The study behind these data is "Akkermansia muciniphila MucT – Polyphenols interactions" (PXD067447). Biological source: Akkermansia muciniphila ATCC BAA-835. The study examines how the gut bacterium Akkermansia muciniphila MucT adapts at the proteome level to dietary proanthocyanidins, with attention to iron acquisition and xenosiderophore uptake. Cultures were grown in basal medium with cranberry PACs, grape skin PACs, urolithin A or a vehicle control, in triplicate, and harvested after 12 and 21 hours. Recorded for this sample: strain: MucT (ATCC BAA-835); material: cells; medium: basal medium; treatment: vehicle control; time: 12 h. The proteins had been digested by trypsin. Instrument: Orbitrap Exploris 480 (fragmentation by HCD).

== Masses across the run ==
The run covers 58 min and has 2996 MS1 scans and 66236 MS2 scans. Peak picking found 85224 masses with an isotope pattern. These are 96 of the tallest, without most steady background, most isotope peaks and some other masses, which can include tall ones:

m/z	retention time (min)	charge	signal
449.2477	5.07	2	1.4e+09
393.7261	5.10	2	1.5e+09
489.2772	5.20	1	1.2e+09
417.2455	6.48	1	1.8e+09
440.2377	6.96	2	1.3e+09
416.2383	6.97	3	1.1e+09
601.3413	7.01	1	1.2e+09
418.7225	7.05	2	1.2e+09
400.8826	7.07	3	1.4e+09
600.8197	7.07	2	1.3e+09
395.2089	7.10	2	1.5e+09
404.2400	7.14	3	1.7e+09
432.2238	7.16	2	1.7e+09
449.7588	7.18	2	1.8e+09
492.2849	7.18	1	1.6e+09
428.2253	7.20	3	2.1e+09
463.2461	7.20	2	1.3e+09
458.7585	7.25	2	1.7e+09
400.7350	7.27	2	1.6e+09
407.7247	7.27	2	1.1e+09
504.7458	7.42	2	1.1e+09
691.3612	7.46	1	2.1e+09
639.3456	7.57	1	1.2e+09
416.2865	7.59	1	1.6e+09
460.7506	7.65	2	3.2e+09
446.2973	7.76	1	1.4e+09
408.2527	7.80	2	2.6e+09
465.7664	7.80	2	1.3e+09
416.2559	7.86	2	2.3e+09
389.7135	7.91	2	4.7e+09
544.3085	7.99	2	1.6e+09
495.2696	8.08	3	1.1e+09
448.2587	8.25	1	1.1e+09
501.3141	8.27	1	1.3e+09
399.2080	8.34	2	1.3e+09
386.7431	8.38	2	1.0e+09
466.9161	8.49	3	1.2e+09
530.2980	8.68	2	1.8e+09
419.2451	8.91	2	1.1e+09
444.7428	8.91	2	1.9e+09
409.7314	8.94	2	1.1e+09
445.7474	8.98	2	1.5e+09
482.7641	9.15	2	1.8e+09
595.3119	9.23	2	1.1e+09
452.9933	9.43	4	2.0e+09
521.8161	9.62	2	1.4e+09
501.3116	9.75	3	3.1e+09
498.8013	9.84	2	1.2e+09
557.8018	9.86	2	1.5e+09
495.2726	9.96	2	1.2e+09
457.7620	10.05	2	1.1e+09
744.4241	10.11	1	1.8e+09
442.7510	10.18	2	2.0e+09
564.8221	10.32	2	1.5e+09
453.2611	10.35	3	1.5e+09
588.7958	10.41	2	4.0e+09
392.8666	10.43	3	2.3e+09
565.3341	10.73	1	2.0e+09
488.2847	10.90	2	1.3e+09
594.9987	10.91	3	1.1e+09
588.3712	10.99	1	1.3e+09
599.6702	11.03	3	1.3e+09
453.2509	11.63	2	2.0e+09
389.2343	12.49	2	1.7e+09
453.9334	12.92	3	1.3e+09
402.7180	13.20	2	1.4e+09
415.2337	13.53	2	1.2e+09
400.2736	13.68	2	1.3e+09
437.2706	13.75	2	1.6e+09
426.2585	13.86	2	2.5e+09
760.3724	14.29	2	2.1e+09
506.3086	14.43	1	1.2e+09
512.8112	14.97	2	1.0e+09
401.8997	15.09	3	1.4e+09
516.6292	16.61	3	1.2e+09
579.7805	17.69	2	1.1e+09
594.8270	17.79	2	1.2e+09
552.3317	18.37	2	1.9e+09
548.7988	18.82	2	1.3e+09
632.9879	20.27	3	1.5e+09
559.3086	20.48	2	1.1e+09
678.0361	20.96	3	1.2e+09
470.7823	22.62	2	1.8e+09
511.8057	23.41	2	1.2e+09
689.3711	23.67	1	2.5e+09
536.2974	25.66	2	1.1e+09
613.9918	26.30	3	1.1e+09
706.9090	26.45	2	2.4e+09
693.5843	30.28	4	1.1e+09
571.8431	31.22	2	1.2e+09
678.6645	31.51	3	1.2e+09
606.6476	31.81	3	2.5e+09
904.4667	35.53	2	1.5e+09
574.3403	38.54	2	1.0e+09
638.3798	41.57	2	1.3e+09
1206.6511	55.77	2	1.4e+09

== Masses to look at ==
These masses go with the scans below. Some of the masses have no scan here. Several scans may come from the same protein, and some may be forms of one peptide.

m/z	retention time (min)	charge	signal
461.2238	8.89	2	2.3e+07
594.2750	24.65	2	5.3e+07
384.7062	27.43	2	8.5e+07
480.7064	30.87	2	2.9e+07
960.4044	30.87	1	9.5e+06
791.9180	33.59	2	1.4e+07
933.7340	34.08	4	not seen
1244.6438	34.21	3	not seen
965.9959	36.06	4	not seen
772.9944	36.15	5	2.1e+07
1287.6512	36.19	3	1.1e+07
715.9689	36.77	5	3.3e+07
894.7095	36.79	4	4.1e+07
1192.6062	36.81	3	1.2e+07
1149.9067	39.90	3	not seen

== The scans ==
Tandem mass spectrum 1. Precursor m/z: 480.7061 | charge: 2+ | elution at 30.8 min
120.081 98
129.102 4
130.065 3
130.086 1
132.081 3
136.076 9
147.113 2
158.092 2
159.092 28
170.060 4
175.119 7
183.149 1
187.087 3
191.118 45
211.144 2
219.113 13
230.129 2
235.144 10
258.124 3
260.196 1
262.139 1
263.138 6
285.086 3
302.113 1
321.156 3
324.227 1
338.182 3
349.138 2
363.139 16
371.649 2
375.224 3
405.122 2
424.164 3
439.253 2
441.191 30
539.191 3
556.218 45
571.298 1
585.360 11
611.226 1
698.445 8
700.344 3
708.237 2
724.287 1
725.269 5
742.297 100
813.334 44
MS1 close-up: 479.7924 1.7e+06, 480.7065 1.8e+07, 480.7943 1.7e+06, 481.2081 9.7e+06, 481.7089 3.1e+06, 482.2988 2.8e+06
Match: FAWDCYR (99%)
Source protein: Pyruvate, phosphate dikinase (Amuc_1974, B2UNS1)
Peak labels: 742.297 = y5, 120.081 = Imm-F, 556.218 = y4, 191.118 = a2, 813.334 = y6, 441.191 = y3, 159.092 = Imm-W, 363.139 = y5-NH3 2+, 219.113 = b2, 136.076 = Imm-Y, 175.119 = y1, 725.269 = y5-NH3, 424.164 = y3-NH3, 539.191 = y4-NH3, 338.182 = y2, 321.156 = y2-NH3, 258.124 = internal-AW, 158.092 = y1-NH3, 230.129 = internal-AW-CO, 371.649 = y5 2+, 405.122 = internal-WDC, 302.113 = internal-WD, 724.287 = y5-H2O

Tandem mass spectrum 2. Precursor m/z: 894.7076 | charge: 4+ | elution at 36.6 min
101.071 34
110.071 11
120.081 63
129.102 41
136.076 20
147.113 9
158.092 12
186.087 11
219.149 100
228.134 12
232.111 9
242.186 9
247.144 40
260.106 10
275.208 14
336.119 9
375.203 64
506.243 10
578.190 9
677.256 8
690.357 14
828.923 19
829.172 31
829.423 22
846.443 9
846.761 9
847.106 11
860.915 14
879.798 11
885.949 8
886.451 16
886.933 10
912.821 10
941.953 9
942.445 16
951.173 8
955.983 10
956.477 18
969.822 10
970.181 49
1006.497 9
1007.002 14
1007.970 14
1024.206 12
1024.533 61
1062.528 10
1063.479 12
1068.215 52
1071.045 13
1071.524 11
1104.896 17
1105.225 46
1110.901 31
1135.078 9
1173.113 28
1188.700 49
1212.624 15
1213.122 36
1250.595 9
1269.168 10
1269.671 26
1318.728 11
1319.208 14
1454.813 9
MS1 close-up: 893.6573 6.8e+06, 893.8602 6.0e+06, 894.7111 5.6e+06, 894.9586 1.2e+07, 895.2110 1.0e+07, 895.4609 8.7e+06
Match: FVQMYGDVVLGVQKTPDEDHEPFETAIAAIKK (90%)
Source protein: Pyruvate, phosphate dikinase (Amuc_1974, B2UNS1)
Peak labels: 219.149 = a2, 375.203 = b3, 120.081 = Imm-F, 1188.700 = y11, 129.102 = y1-H2O, 247.144 = b2, 1213.122 = y22 2+ 13C, 101.071 = Imm-Q, 1269.671 = y23 2+ 13C, 136.076 = Imm-Y, 956.477 = y17 2+ 13C, 1212.624 = y22 2+, 1007.002 = y18 2+ 13C, 275.208 = y2, 1024.206 = y28 3+, 110.071 = Imm-H, 1269.168 = y23 2+, 506.243 = b4, 955.983 = y17 2+, 336.119 = internal-YGD, 147.113 = y1, 846.443 = y23 3+, 1006.497 = y18 2+, 1454.813 = y13

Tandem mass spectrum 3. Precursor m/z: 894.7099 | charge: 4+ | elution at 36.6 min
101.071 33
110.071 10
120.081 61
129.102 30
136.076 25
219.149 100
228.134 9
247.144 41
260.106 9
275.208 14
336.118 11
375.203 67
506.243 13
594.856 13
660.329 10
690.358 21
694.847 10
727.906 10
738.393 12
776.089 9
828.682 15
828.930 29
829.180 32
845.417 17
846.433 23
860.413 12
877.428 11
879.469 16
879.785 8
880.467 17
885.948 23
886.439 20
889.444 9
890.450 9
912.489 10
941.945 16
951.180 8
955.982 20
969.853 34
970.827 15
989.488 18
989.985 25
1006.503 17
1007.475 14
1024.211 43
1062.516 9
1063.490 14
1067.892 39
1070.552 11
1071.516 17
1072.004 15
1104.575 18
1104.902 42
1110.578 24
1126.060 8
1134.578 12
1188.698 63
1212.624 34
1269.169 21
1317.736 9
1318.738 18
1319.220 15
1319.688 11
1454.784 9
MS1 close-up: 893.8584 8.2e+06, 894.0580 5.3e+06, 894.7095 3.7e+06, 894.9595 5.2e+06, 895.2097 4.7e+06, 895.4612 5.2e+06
Same precursor as scan 2 and at about the same time. Shared peaks include that scan's y11, y13, y17 2+, y18 2+, y22 2+, y23 2+, y23 3+ and y28 3+.
Match: FVQMYGDVVLGVQKTPDEDHEPFETAIAAIKK (99%)
Source protein: Pyruvate, phosphate dikinase (Amuc_1974, B2UNS1)
Peak labels: 219.149 = a2, 375.203 = b3, 1188.698 = y11, 120.081 = Imm-F, 1024.211 = y28 3+, 247.144 = b2, 1067.892 = y29 3+, 969.853 = y27 3+, 1212.624 = y22 2+, 101.071 = Imm-Q, 129.102 = y1-H2O, 136.076 = Imm-Y, 1110.578 = y30 3+, 846.433 = y23 3+, 1269.169 = y23 2+, 955.982 = y17 2+, 1006.503 = y18 2+, 879.469 = y24 3+, 275.208 = y2, 594.856 = y11 2+, 506.243 = b4, 1134.578 = y20 2+, 336.118 = internal-YGD, 1070.552 = y19 2+, 110.071 = Imm-H, 727.906 = y13 2+, 912.489 = y25 3+, 228.134 = internal-VQ, 260.106 = internal-QM, 1454.784 = y13, 890.450 = prec-NH3 4+, 1317.736 = y12, 1126.060 = y20-NH3 2+

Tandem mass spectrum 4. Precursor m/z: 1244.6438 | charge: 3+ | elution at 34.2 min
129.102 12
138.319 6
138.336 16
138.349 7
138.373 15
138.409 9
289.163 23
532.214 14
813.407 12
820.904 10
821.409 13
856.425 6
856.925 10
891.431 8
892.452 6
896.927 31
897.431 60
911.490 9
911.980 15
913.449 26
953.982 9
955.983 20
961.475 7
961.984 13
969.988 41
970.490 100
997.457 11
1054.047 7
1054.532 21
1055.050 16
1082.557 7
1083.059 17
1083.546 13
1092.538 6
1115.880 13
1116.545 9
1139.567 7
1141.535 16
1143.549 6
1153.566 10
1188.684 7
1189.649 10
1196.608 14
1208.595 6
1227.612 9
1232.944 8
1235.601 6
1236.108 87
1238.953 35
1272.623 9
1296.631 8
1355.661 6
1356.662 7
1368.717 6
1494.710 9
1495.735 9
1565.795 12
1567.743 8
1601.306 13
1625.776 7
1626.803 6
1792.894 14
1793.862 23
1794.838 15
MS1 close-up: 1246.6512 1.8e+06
Match: RFVQMYGDVVLGVQKTPDEDHEPFETAIAAIKK (60%); other (40%)
Source protein: Pyruvate, phosphate dikinase (Amuc_1974, B2UNS1), if the peptide is right
Peak labels: 955.983 = y17 2+, 1601.306 = y29 2+, 129.102 = y1-H2O, 997.457 = b8, 911.490 = b16 2+, 1272.623 = b22 2+, 1139.567 = b20 2+

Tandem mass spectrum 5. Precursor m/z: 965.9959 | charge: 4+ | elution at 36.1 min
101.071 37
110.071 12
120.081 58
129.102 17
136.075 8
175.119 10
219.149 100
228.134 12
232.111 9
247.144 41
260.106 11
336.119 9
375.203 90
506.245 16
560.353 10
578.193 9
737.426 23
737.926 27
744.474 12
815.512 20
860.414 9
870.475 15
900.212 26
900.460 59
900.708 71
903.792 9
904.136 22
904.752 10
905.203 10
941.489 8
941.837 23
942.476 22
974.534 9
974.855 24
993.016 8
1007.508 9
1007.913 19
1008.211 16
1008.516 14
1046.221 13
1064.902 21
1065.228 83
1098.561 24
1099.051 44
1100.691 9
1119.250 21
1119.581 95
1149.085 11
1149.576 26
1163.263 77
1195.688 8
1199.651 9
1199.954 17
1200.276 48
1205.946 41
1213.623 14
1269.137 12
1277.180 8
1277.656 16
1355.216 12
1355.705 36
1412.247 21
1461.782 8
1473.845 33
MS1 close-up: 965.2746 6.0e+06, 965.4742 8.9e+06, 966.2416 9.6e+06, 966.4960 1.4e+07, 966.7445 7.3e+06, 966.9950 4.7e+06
Compared with scan 3, the neutral mass is about 285.14 Da heavier. Shared peaks include scan 3's b2, b3 and b4. Moved by the same mass, divided by the ion's charge: scan 3's y2 to 560.353 (y4 here), y11 to 1473.845 (y13 here), y11 2+ to 737.426 (y13 2+ here), y13 2+ to 870.475 (y15 2+ here), y17 2+ to 1098.561 (y19 2+ here).
Match: FVQMYGDVVLGVQKTPDEDHEPFETAIAAIKKER (90%)
Source protein: Pyruvate, phosphate dikinase (Amuc_1974, B2UNS1)
Peak labels: 219.149 = a2, 375.203 = b3, 120.081 = Imm-F, 247.144 = b2, 101.071 = Imm-Q, 1473.845 = y13, 737.926 = y13 2+ 13C, 1098.561 = y19 2+, 737.426 = y13 2+, 1064.902 = y29 3+, 1119.250 = y30 3+, 815.512 = y7, 506.245 = b4, 870.475 = y15 2+, 110.071 = Imm-H, 744.474 = y6, 1355.216 = y24 2+, 1149.085 = y20 2+, 560.353 = y4, 175.119 = y1, 1100.691 = y10, 974.534 = y26 3+, 903.792 = y24 3+, 336.119 = internal-YGD, 941.489 = y25 3+, 136.075 = Imm-Y

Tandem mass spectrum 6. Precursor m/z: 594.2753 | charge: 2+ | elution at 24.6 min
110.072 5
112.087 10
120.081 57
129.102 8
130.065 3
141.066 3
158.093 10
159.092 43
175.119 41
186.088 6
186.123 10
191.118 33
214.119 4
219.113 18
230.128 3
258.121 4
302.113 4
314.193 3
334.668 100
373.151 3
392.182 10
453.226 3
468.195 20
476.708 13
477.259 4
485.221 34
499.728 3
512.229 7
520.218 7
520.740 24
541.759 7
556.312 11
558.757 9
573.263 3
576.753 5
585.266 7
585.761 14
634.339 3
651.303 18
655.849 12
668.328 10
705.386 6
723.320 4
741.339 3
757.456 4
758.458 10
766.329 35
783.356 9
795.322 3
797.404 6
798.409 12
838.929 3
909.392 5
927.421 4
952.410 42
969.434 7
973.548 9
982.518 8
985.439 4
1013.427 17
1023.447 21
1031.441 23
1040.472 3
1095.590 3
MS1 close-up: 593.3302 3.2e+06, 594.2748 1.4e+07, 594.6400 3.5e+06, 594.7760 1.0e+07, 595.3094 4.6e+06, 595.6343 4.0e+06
Compared with scan 1, the neutral mass is about 227.14 Da heavier. The peaks in common include scan 1's b2 and y1. Shifted by that mass, divided by the ion's charge: that scan's y3 to 668.328 (y4 here), y4 to 783.356 (y5 here), y5 to 969.434 (y6 here), y5 2+ to 485.221 (y6 2+ here), y6 to 1040.472 (y7 here).
Match: FAWDC(pam)YRR (75%); other (25%)
Source protein: Pyruvate, phosphate dikinase (Amuc_1974, B2UNS1), if the peptide is right
Peak labels: 334.668 = y4 2+, 120.081 = Imm-F, 159.092 = Imm-W, 952.410 = y6-NH3, 175.119 = y1, 766.329 = y5-NH3, 485.221 = y6 2+, 191.118 = a2, 520.740 = y7 2+, 1023.447 = y7-NH3, 651.303 = y4-NH3, 219.113 = b2, 1013.427 = b7, 585.761 = prec-NH3 2+, 476.708 = y6-NH3 2+, 668.328 = y4, 158.093 = y1-NH3, 392.182 = y5 2+, 112.087 = Imm-R-NH3, 783.356 = y5, 969.434 = y6, 512.229 = y7-NH3 2+, 520.218 = b4, 585.266 = prec-H2O 2+, 302.113 = internal-WD, 477.259 = y3-NH3, 985.439 = a7, 258.121 = internal-AW, 373.151 = internal-AWD, 230.128 = internal-AW-CO, 314.193 = y2-NH3, 1040.472 = y7

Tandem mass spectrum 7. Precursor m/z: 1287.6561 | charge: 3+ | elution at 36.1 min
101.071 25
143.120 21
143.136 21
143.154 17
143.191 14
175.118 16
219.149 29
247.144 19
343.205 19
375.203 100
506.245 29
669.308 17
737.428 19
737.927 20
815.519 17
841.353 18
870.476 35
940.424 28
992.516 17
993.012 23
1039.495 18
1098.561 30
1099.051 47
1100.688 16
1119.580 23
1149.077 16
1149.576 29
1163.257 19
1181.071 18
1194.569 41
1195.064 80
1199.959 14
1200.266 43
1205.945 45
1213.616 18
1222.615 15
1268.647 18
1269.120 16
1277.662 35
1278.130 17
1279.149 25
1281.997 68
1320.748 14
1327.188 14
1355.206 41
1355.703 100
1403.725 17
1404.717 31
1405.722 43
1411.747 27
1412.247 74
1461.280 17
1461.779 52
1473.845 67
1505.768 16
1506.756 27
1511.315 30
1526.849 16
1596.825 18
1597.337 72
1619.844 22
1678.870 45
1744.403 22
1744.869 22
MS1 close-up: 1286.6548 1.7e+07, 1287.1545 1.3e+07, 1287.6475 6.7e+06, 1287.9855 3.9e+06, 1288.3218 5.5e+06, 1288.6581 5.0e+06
Same neutral mass as scan 5, at another charge and at about the same time. Recurring here: that scan's y7, y10, y13, y13 2+, y15 2+, y19 2+, y20 2+ and y24 2+.
Match: FVQMYGDVVLGVQKTPDEDHEPFETAIAAIKKER (90%)
Source protein: Pyruvate, phosphate dikinase (Amuc_1974, B2UNS1)
Peak labels: 375.203 = b3, 1355.703 = y24 2+ 13C, 1195.064 = b21 2+ 13C, 1412.247 = y25 2+ 13C, 1281.997 = prec-NH3 3+, 1473.845 = y13, 1461.779 = y26 2+ 13C, 1355.206 = y24 2+, 1194.569 = b21 2+, 870.476 = y15 2+, 1098.561 = y19 2+, 219.149 = a2, 506.245 = b4, 1149.576 = y20 2+ 13C, 940.424 = b8, 1411.747 = y25 2+, 101.071 = Imm-Q, 993.012 = y17 2+ 13C, 737.927 = y13 2+ 13C, 737.428 = y13 2+, 247.144 = b2, 1596.825 = y29 2+, 1268.647 = y22-NH3 2+, 841.353 = b7, 1039.495 = b9, 669.308 = b5, 815.519 = y7, 1461.280 = y26 2+, 992.516 = y17 2+, 175.118 = y1, 1100.688 = y10, 1149.077 = y20 2+

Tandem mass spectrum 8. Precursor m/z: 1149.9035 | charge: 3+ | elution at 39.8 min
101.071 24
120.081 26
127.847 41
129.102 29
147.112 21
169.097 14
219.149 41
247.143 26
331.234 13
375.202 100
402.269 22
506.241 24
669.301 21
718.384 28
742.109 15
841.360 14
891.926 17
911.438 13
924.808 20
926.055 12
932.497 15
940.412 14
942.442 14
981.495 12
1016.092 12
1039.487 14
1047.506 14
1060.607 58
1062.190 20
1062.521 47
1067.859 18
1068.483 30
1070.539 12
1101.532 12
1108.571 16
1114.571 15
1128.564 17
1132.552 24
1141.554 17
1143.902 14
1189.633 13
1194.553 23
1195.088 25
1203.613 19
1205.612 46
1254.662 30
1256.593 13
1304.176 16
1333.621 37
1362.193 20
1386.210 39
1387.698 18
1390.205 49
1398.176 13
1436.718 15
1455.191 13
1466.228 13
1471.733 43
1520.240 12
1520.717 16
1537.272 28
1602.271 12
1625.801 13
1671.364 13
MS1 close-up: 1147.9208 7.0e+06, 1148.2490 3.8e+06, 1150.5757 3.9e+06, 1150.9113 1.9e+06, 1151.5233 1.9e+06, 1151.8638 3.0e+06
Against scan 2, this peptide measures about 128.11 Da lighter. Recurring here: that scan's b2, b3, b4 and y1. Moved by the same mass, divided by the ion's charge: scan 2's y11 to 1060.607 (y10 here), y17 2+ to 891.926 (y16 2+ here), y18 2+ to 942.442 (y17 2+ here).
Match: FVQMYGDVVLGVQKTPDEDHEPFETAIAAIK (90%)
Source protein: Pyruvate, phosphate dikinase (Amuc_1974, B2UNS1)
Peak labels: 375.202 = b3, 1060.607 = y10, 1390.205 = y26 2+, 1471.733 = y27 2+, 219.149 = a2, 1254.662 = y23 2+, 129.102 = y1-H2O, 1537.272 = y28 2+, 247.143 = b2, 120.081 = Imm-F, 101.071 = Imm-Q, 506.241 = b4, 1194.553 = b21 2+, 402.269 = y4, 147.112 = y1, 669.301 = b5, 1067.859 = y29 3+, 891.926 = y16 2+, 1304.176 = y24 2+, 1436.718 = b13, 1039.487 = b9, 942.442 = y17 2+, 940.412 = b8, 1143.902 = prec-H2O 3+, 841.360 = b7, 331.234 = y3, 1189.633 = y11, 1070.539 = y19 2+

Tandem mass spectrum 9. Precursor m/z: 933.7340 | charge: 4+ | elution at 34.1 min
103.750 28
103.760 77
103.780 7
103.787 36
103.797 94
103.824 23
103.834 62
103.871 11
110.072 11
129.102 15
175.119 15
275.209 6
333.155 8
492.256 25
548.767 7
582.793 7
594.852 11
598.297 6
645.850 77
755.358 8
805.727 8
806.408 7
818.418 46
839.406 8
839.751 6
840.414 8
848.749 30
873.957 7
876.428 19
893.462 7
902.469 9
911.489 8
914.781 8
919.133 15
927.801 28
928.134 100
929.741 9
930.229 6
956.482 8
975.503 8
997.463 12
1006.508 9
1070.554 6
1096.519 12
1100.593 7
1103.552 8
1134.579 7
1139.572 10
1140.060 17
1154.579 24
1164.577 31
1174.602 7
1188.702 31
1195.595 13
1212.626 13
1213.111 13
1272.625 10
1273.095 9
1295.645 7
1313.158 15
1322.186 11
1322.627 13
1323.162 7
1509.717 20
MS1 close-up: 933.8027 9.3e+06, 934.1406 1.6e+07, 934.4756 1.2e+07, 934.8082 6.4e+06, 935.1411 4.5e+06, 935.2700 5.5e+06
Compared with scan 3, the neutral mass is about 156.10 Da heavier. The peaks in common include scan 3's y2, y11, y11 2+, y18 2+, y19 2+, y20 2+ and y22 2+.
Match: RFVQMYGDVVLGVQKTPDEDHEPFETAIAAIKK (90%)
Source protein: Pyruvate, phosphate dikinase (Amuc_1974, B2UNS1)
Peak labels: 645.850 = b11-H2O 2+, 1188.702 = y11, 848.749 = b22 3+, 1509.717 = b26 2+, 129.102 = y1-H2O, 1195.595 = b10, 1212.626 = y22 2+, 1096.519 = b9, 997.463 = b8, 110.072 = Imm-H, 594.852 = y11 2+, 1139.572 = b20 2+, 1272.625 = b22 2+, 902.469 = b16-H2O 2+, 1006.508 = y18 2+, 805.727 = b21 3+, 911.489 = b16 2+, 548.767 = b9 2+, 1134.579 = y20 2+, 275.209 = y2, 598.297 = b10 2+, 1070.554 = y19 2+

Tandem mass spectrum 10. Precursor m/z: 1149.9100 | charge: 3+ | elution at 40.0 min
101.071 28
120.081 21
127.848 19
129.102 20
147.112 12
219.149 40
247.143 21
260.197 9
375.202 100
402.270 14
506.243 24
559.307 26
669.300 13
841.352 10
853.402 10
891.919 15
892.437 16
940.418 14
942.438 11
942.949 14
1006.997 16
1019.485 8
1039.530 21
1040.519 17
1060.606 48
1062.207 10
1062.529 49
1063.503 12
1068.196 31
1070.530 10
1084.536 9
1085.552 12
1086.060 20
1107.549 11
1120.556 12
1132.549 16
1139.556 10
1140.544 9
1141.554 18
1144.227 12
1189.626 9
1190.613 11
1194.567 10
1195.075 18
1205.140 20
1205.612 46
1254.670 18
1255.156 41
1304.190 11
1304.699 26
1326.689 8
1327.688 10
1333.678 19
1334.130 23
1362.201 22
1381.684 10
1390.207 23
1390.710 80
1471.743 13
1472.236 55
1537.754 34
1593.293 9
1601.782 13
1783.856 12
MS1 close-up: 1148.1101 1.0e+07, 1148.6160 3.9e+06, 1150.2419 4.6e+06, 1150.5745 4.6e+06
The same precursor as scan 8 and at about the same time. Shared peaks include scan 8's y11, y16 2+, y17 2+, y19 2+, y23 2+, y24 2+, y26 2+ and y27 2+.
Match: FVQMYGDVVLGVQKTPDEDHEPFETAIAAIK (99%)
Source protein: Pyruvate, phosphate dikinase (Amuc_1974, B2UNS1)
Peak labels: 375.202 = b3, 1060.606 = y10, 219.149 = a2, 101.071 = Imm-Q, 1304.699 = y24 2+ 13C, 506.243 = b4, 1390.207 = y26 2+, 247.143 = b2, 120.081 = Imm-F, 129.102 = y1-H2O, 1205.140 = y22 2+, 1254.670 = y23 2+, 1195.075 = b21 2+ 13C, 891.919 = y16 2+, 402.270 = y4, 940.418 = b8, 669.300 = b5, 1471.743 = y27 2+, 1144.227 = prec-NH3 3+, 147.112 = y1, 1304.190 = y24 2+, 942.438 = y17 2+, 1194.567 = b21 2+, 841.352 = b7, 1070.530 = y19 2+, 1381.684 = y26-NH3 2+, 1327.688 = y12 13C, 1139.556 = y21-H2O 2+, 1189.626 = y11, 260.197 = y2, 1326.689 = y12

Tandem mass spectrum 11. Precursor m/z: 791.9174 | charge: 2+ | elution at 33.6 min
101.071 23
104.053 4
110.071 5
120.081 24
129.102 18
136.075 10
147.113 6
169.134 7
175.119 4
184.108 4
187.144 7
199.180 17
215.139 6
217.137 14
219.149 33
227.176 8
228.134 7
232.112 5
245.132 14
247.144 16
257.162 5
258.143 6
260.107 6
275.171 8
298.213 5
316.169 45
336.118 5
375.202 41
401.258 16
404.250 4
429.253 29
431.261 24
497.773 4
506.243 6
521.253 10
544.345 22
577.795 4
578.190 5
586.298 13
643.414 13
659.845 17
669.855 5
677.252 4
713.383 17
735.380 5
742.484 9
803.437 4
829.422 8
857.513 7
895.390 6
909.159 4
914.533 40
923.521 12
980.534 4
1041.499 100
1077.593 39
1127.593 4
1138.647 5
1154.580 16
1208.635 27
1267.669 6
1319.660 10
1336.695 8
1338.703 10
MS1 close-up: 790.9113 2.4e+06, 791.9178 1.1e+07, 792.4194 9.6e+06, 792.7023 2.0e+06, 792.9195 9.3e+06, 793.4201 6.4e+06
Compared with scan 8, the neutral mass is about 1864.87 Da lighter. The peaks in common include that scan's b2, b3, b4 and y1.
Match: FVQMYGDVVLGVQK (99%)
Source protein: Pyruvate, phosphate dikinase (Amuc_1974, B2UNS1)
Peak labels: 375.202 = b3, 914.533 = y9, 1077.593 = y10, 219.149 = a2, 1208.635 = y11, 431.261 = y4, 120.081 = Imm-F, 101.071 = Imm-Q, 544.345 = y5, 129.102 = y1-H2O, 659.845 = y12-H2O 2+, 247.144 = b2, 643.414 = y6, 136.075 = Imm-Y, 1319.660 = y12-NH3, 742.484 = y7, 275.171 = y2, 1336.695 = y12, 857.513 = y8, 228.134 = internal-VQ, 506.243 = b4, 147.113 = y1, 260.107 = internal-QM, 258.143 = y2-NH3, 257.162 = y2-H2O, 232.112 = internal-QM-CO, 336.118 = internal-YGD, 104.053 = Imm-M
Likely interfering peptide: IITLFGGLDQKGMPTNKLVSKPLPPDLGSK, charge 4, m/z 791.95; its peaks: 227.176 = b2, 404.250 = y4, 713.383 = y7, 923.521 = y9, 1138.647 = y11

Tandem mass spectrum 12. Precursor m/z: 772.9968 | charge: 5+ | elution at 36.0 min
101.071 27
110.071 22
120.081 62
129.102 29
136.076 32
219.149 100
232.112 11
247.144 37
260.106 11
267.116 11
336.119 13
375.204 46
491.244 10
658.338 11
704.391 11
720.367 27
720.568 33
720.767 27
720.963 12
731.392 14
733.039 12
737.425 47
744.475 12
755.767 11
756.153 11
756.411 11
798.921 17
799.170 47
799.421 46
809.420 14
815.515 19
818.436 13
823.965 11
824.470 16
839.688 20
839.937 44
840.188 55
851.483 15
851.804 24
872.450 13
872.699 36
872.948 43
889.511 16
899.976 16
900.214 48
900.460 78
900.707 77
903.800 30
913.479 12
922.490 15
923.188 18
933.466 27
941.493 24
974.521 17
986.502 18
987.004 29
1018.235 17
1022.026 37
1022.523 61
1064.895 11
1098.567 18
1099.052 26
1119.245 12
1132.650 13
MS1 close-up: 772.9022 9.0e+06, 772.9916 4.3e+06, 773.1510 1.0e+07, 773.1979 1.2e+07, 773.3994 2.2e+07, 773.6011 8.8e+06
Same neutral mass as scan 7, at another charge and at about the same time. Shared peaks include scan 7's b2, b3, y7, y13 2+ and y19 2+.
Match: FVQMYGDVVLGVQKTPDEDHEPFETAIAAIKKER (90%)
Source protein: Pyruvate, phosphate dikinase (Amuc_1974, B2UNS1)
Peak labels: 219.149 = a2, 120.081 = Imm-F, 737.425 = y13 2+, 375.204 = b3, 872.948 = b16-H2O 2+, 247.144 = b2, 136.076 = Imm-Y, 903.800 = y24 3+, 101.071 = Imm-Q, 941.493 = y25 3+, 110.071 = Imm-H, 815.515 = y7, 1098.567 = y19 2+, 974.521 = y26 3+, 336.119 = internal-YGD, 744.475 = y6, 1119.245 = y30 3+, 1064.895 = y29 3+

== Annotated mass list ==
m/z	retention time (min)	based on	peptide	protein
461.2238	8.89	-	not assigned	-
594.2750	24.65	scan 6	FAWDC(pam)YRR (uncertain)	Pyruvate, phosphate dikinase (B2UNS1), if the peptide is right
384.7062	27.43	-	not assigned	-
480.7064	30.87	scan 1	FAWDCYR	Pyruvate, phosphate dikinase (B2UNS1)
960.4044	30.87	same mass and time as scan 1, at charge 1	FAWDCYR	Pyruvate, phosphate dikinase (B2UNS1)
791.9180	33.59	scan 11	FVQMYGDVVLGVQK	Pyruvate, phosphate dikinase (B2UNS1)
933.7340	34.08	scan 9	RFVQMYGDVVLGVQKTPDEDHEPFETAIAAIKK	Pyruvate, phosphate dikinase (B2UNS1)
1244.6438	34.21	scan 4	RFVQMYGDVVLGVQKTPDEDHEPFETAIAAIKK (uncertain)	Pyruvate, phosphate dikinase (B2UNS1), if the peptide is right
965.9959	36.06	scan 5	FVQMYGDVVLGVQKTPDEDHEPFETAIAAIKKER	Pyruvate, phosphate dikinase (B2UNS1)
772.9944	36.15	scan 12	FVQMYGDVVLGVQKTPDEDHEPFETAIAAIKKER	Pyruvate, phosphate dikinase (B2UNS1)
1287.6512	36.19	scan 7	FVQMYGDVVLGVQKTPDEDHEPFETAIAAIKKER	Pyruvate, phosphate dikinase (B2UNS1)
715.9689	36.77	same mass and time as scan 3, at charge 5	FVQMYGDVVLGVQKTPDEDHEPFETAIAAIKK	Pyruvate, phosphate dikinase (B2UNS1)
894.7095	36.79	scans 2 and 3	FVQMYGDVVLGVQKTPDEDHEPFETAIAAIKK	Pyruvate, phosphate dikinase (B2UNS1)
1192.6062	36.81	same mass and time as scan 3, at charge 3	FVQMYGDVVLGVQKTPDEDHEPFETAIAAIKK	Pyruvate, phosphate dikinase (B2UNS1)
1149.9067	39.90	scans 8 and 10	FVQMYGDVVLGVQKTPDEDHEPFETAIAAIK	Pyruvate, phosphate dikinase (B2UNS1)

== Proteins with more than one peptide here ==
- Scans 1, 2, 3, 5, 7, 8, 9, 10, 11 and 12: 6 peptides of Pyruvate, phosphate dikinase (Amuc_1974, B2UNS1). These scans cover residues 144-185 of its 914 residues. Scans 4 and 6 may belong here too.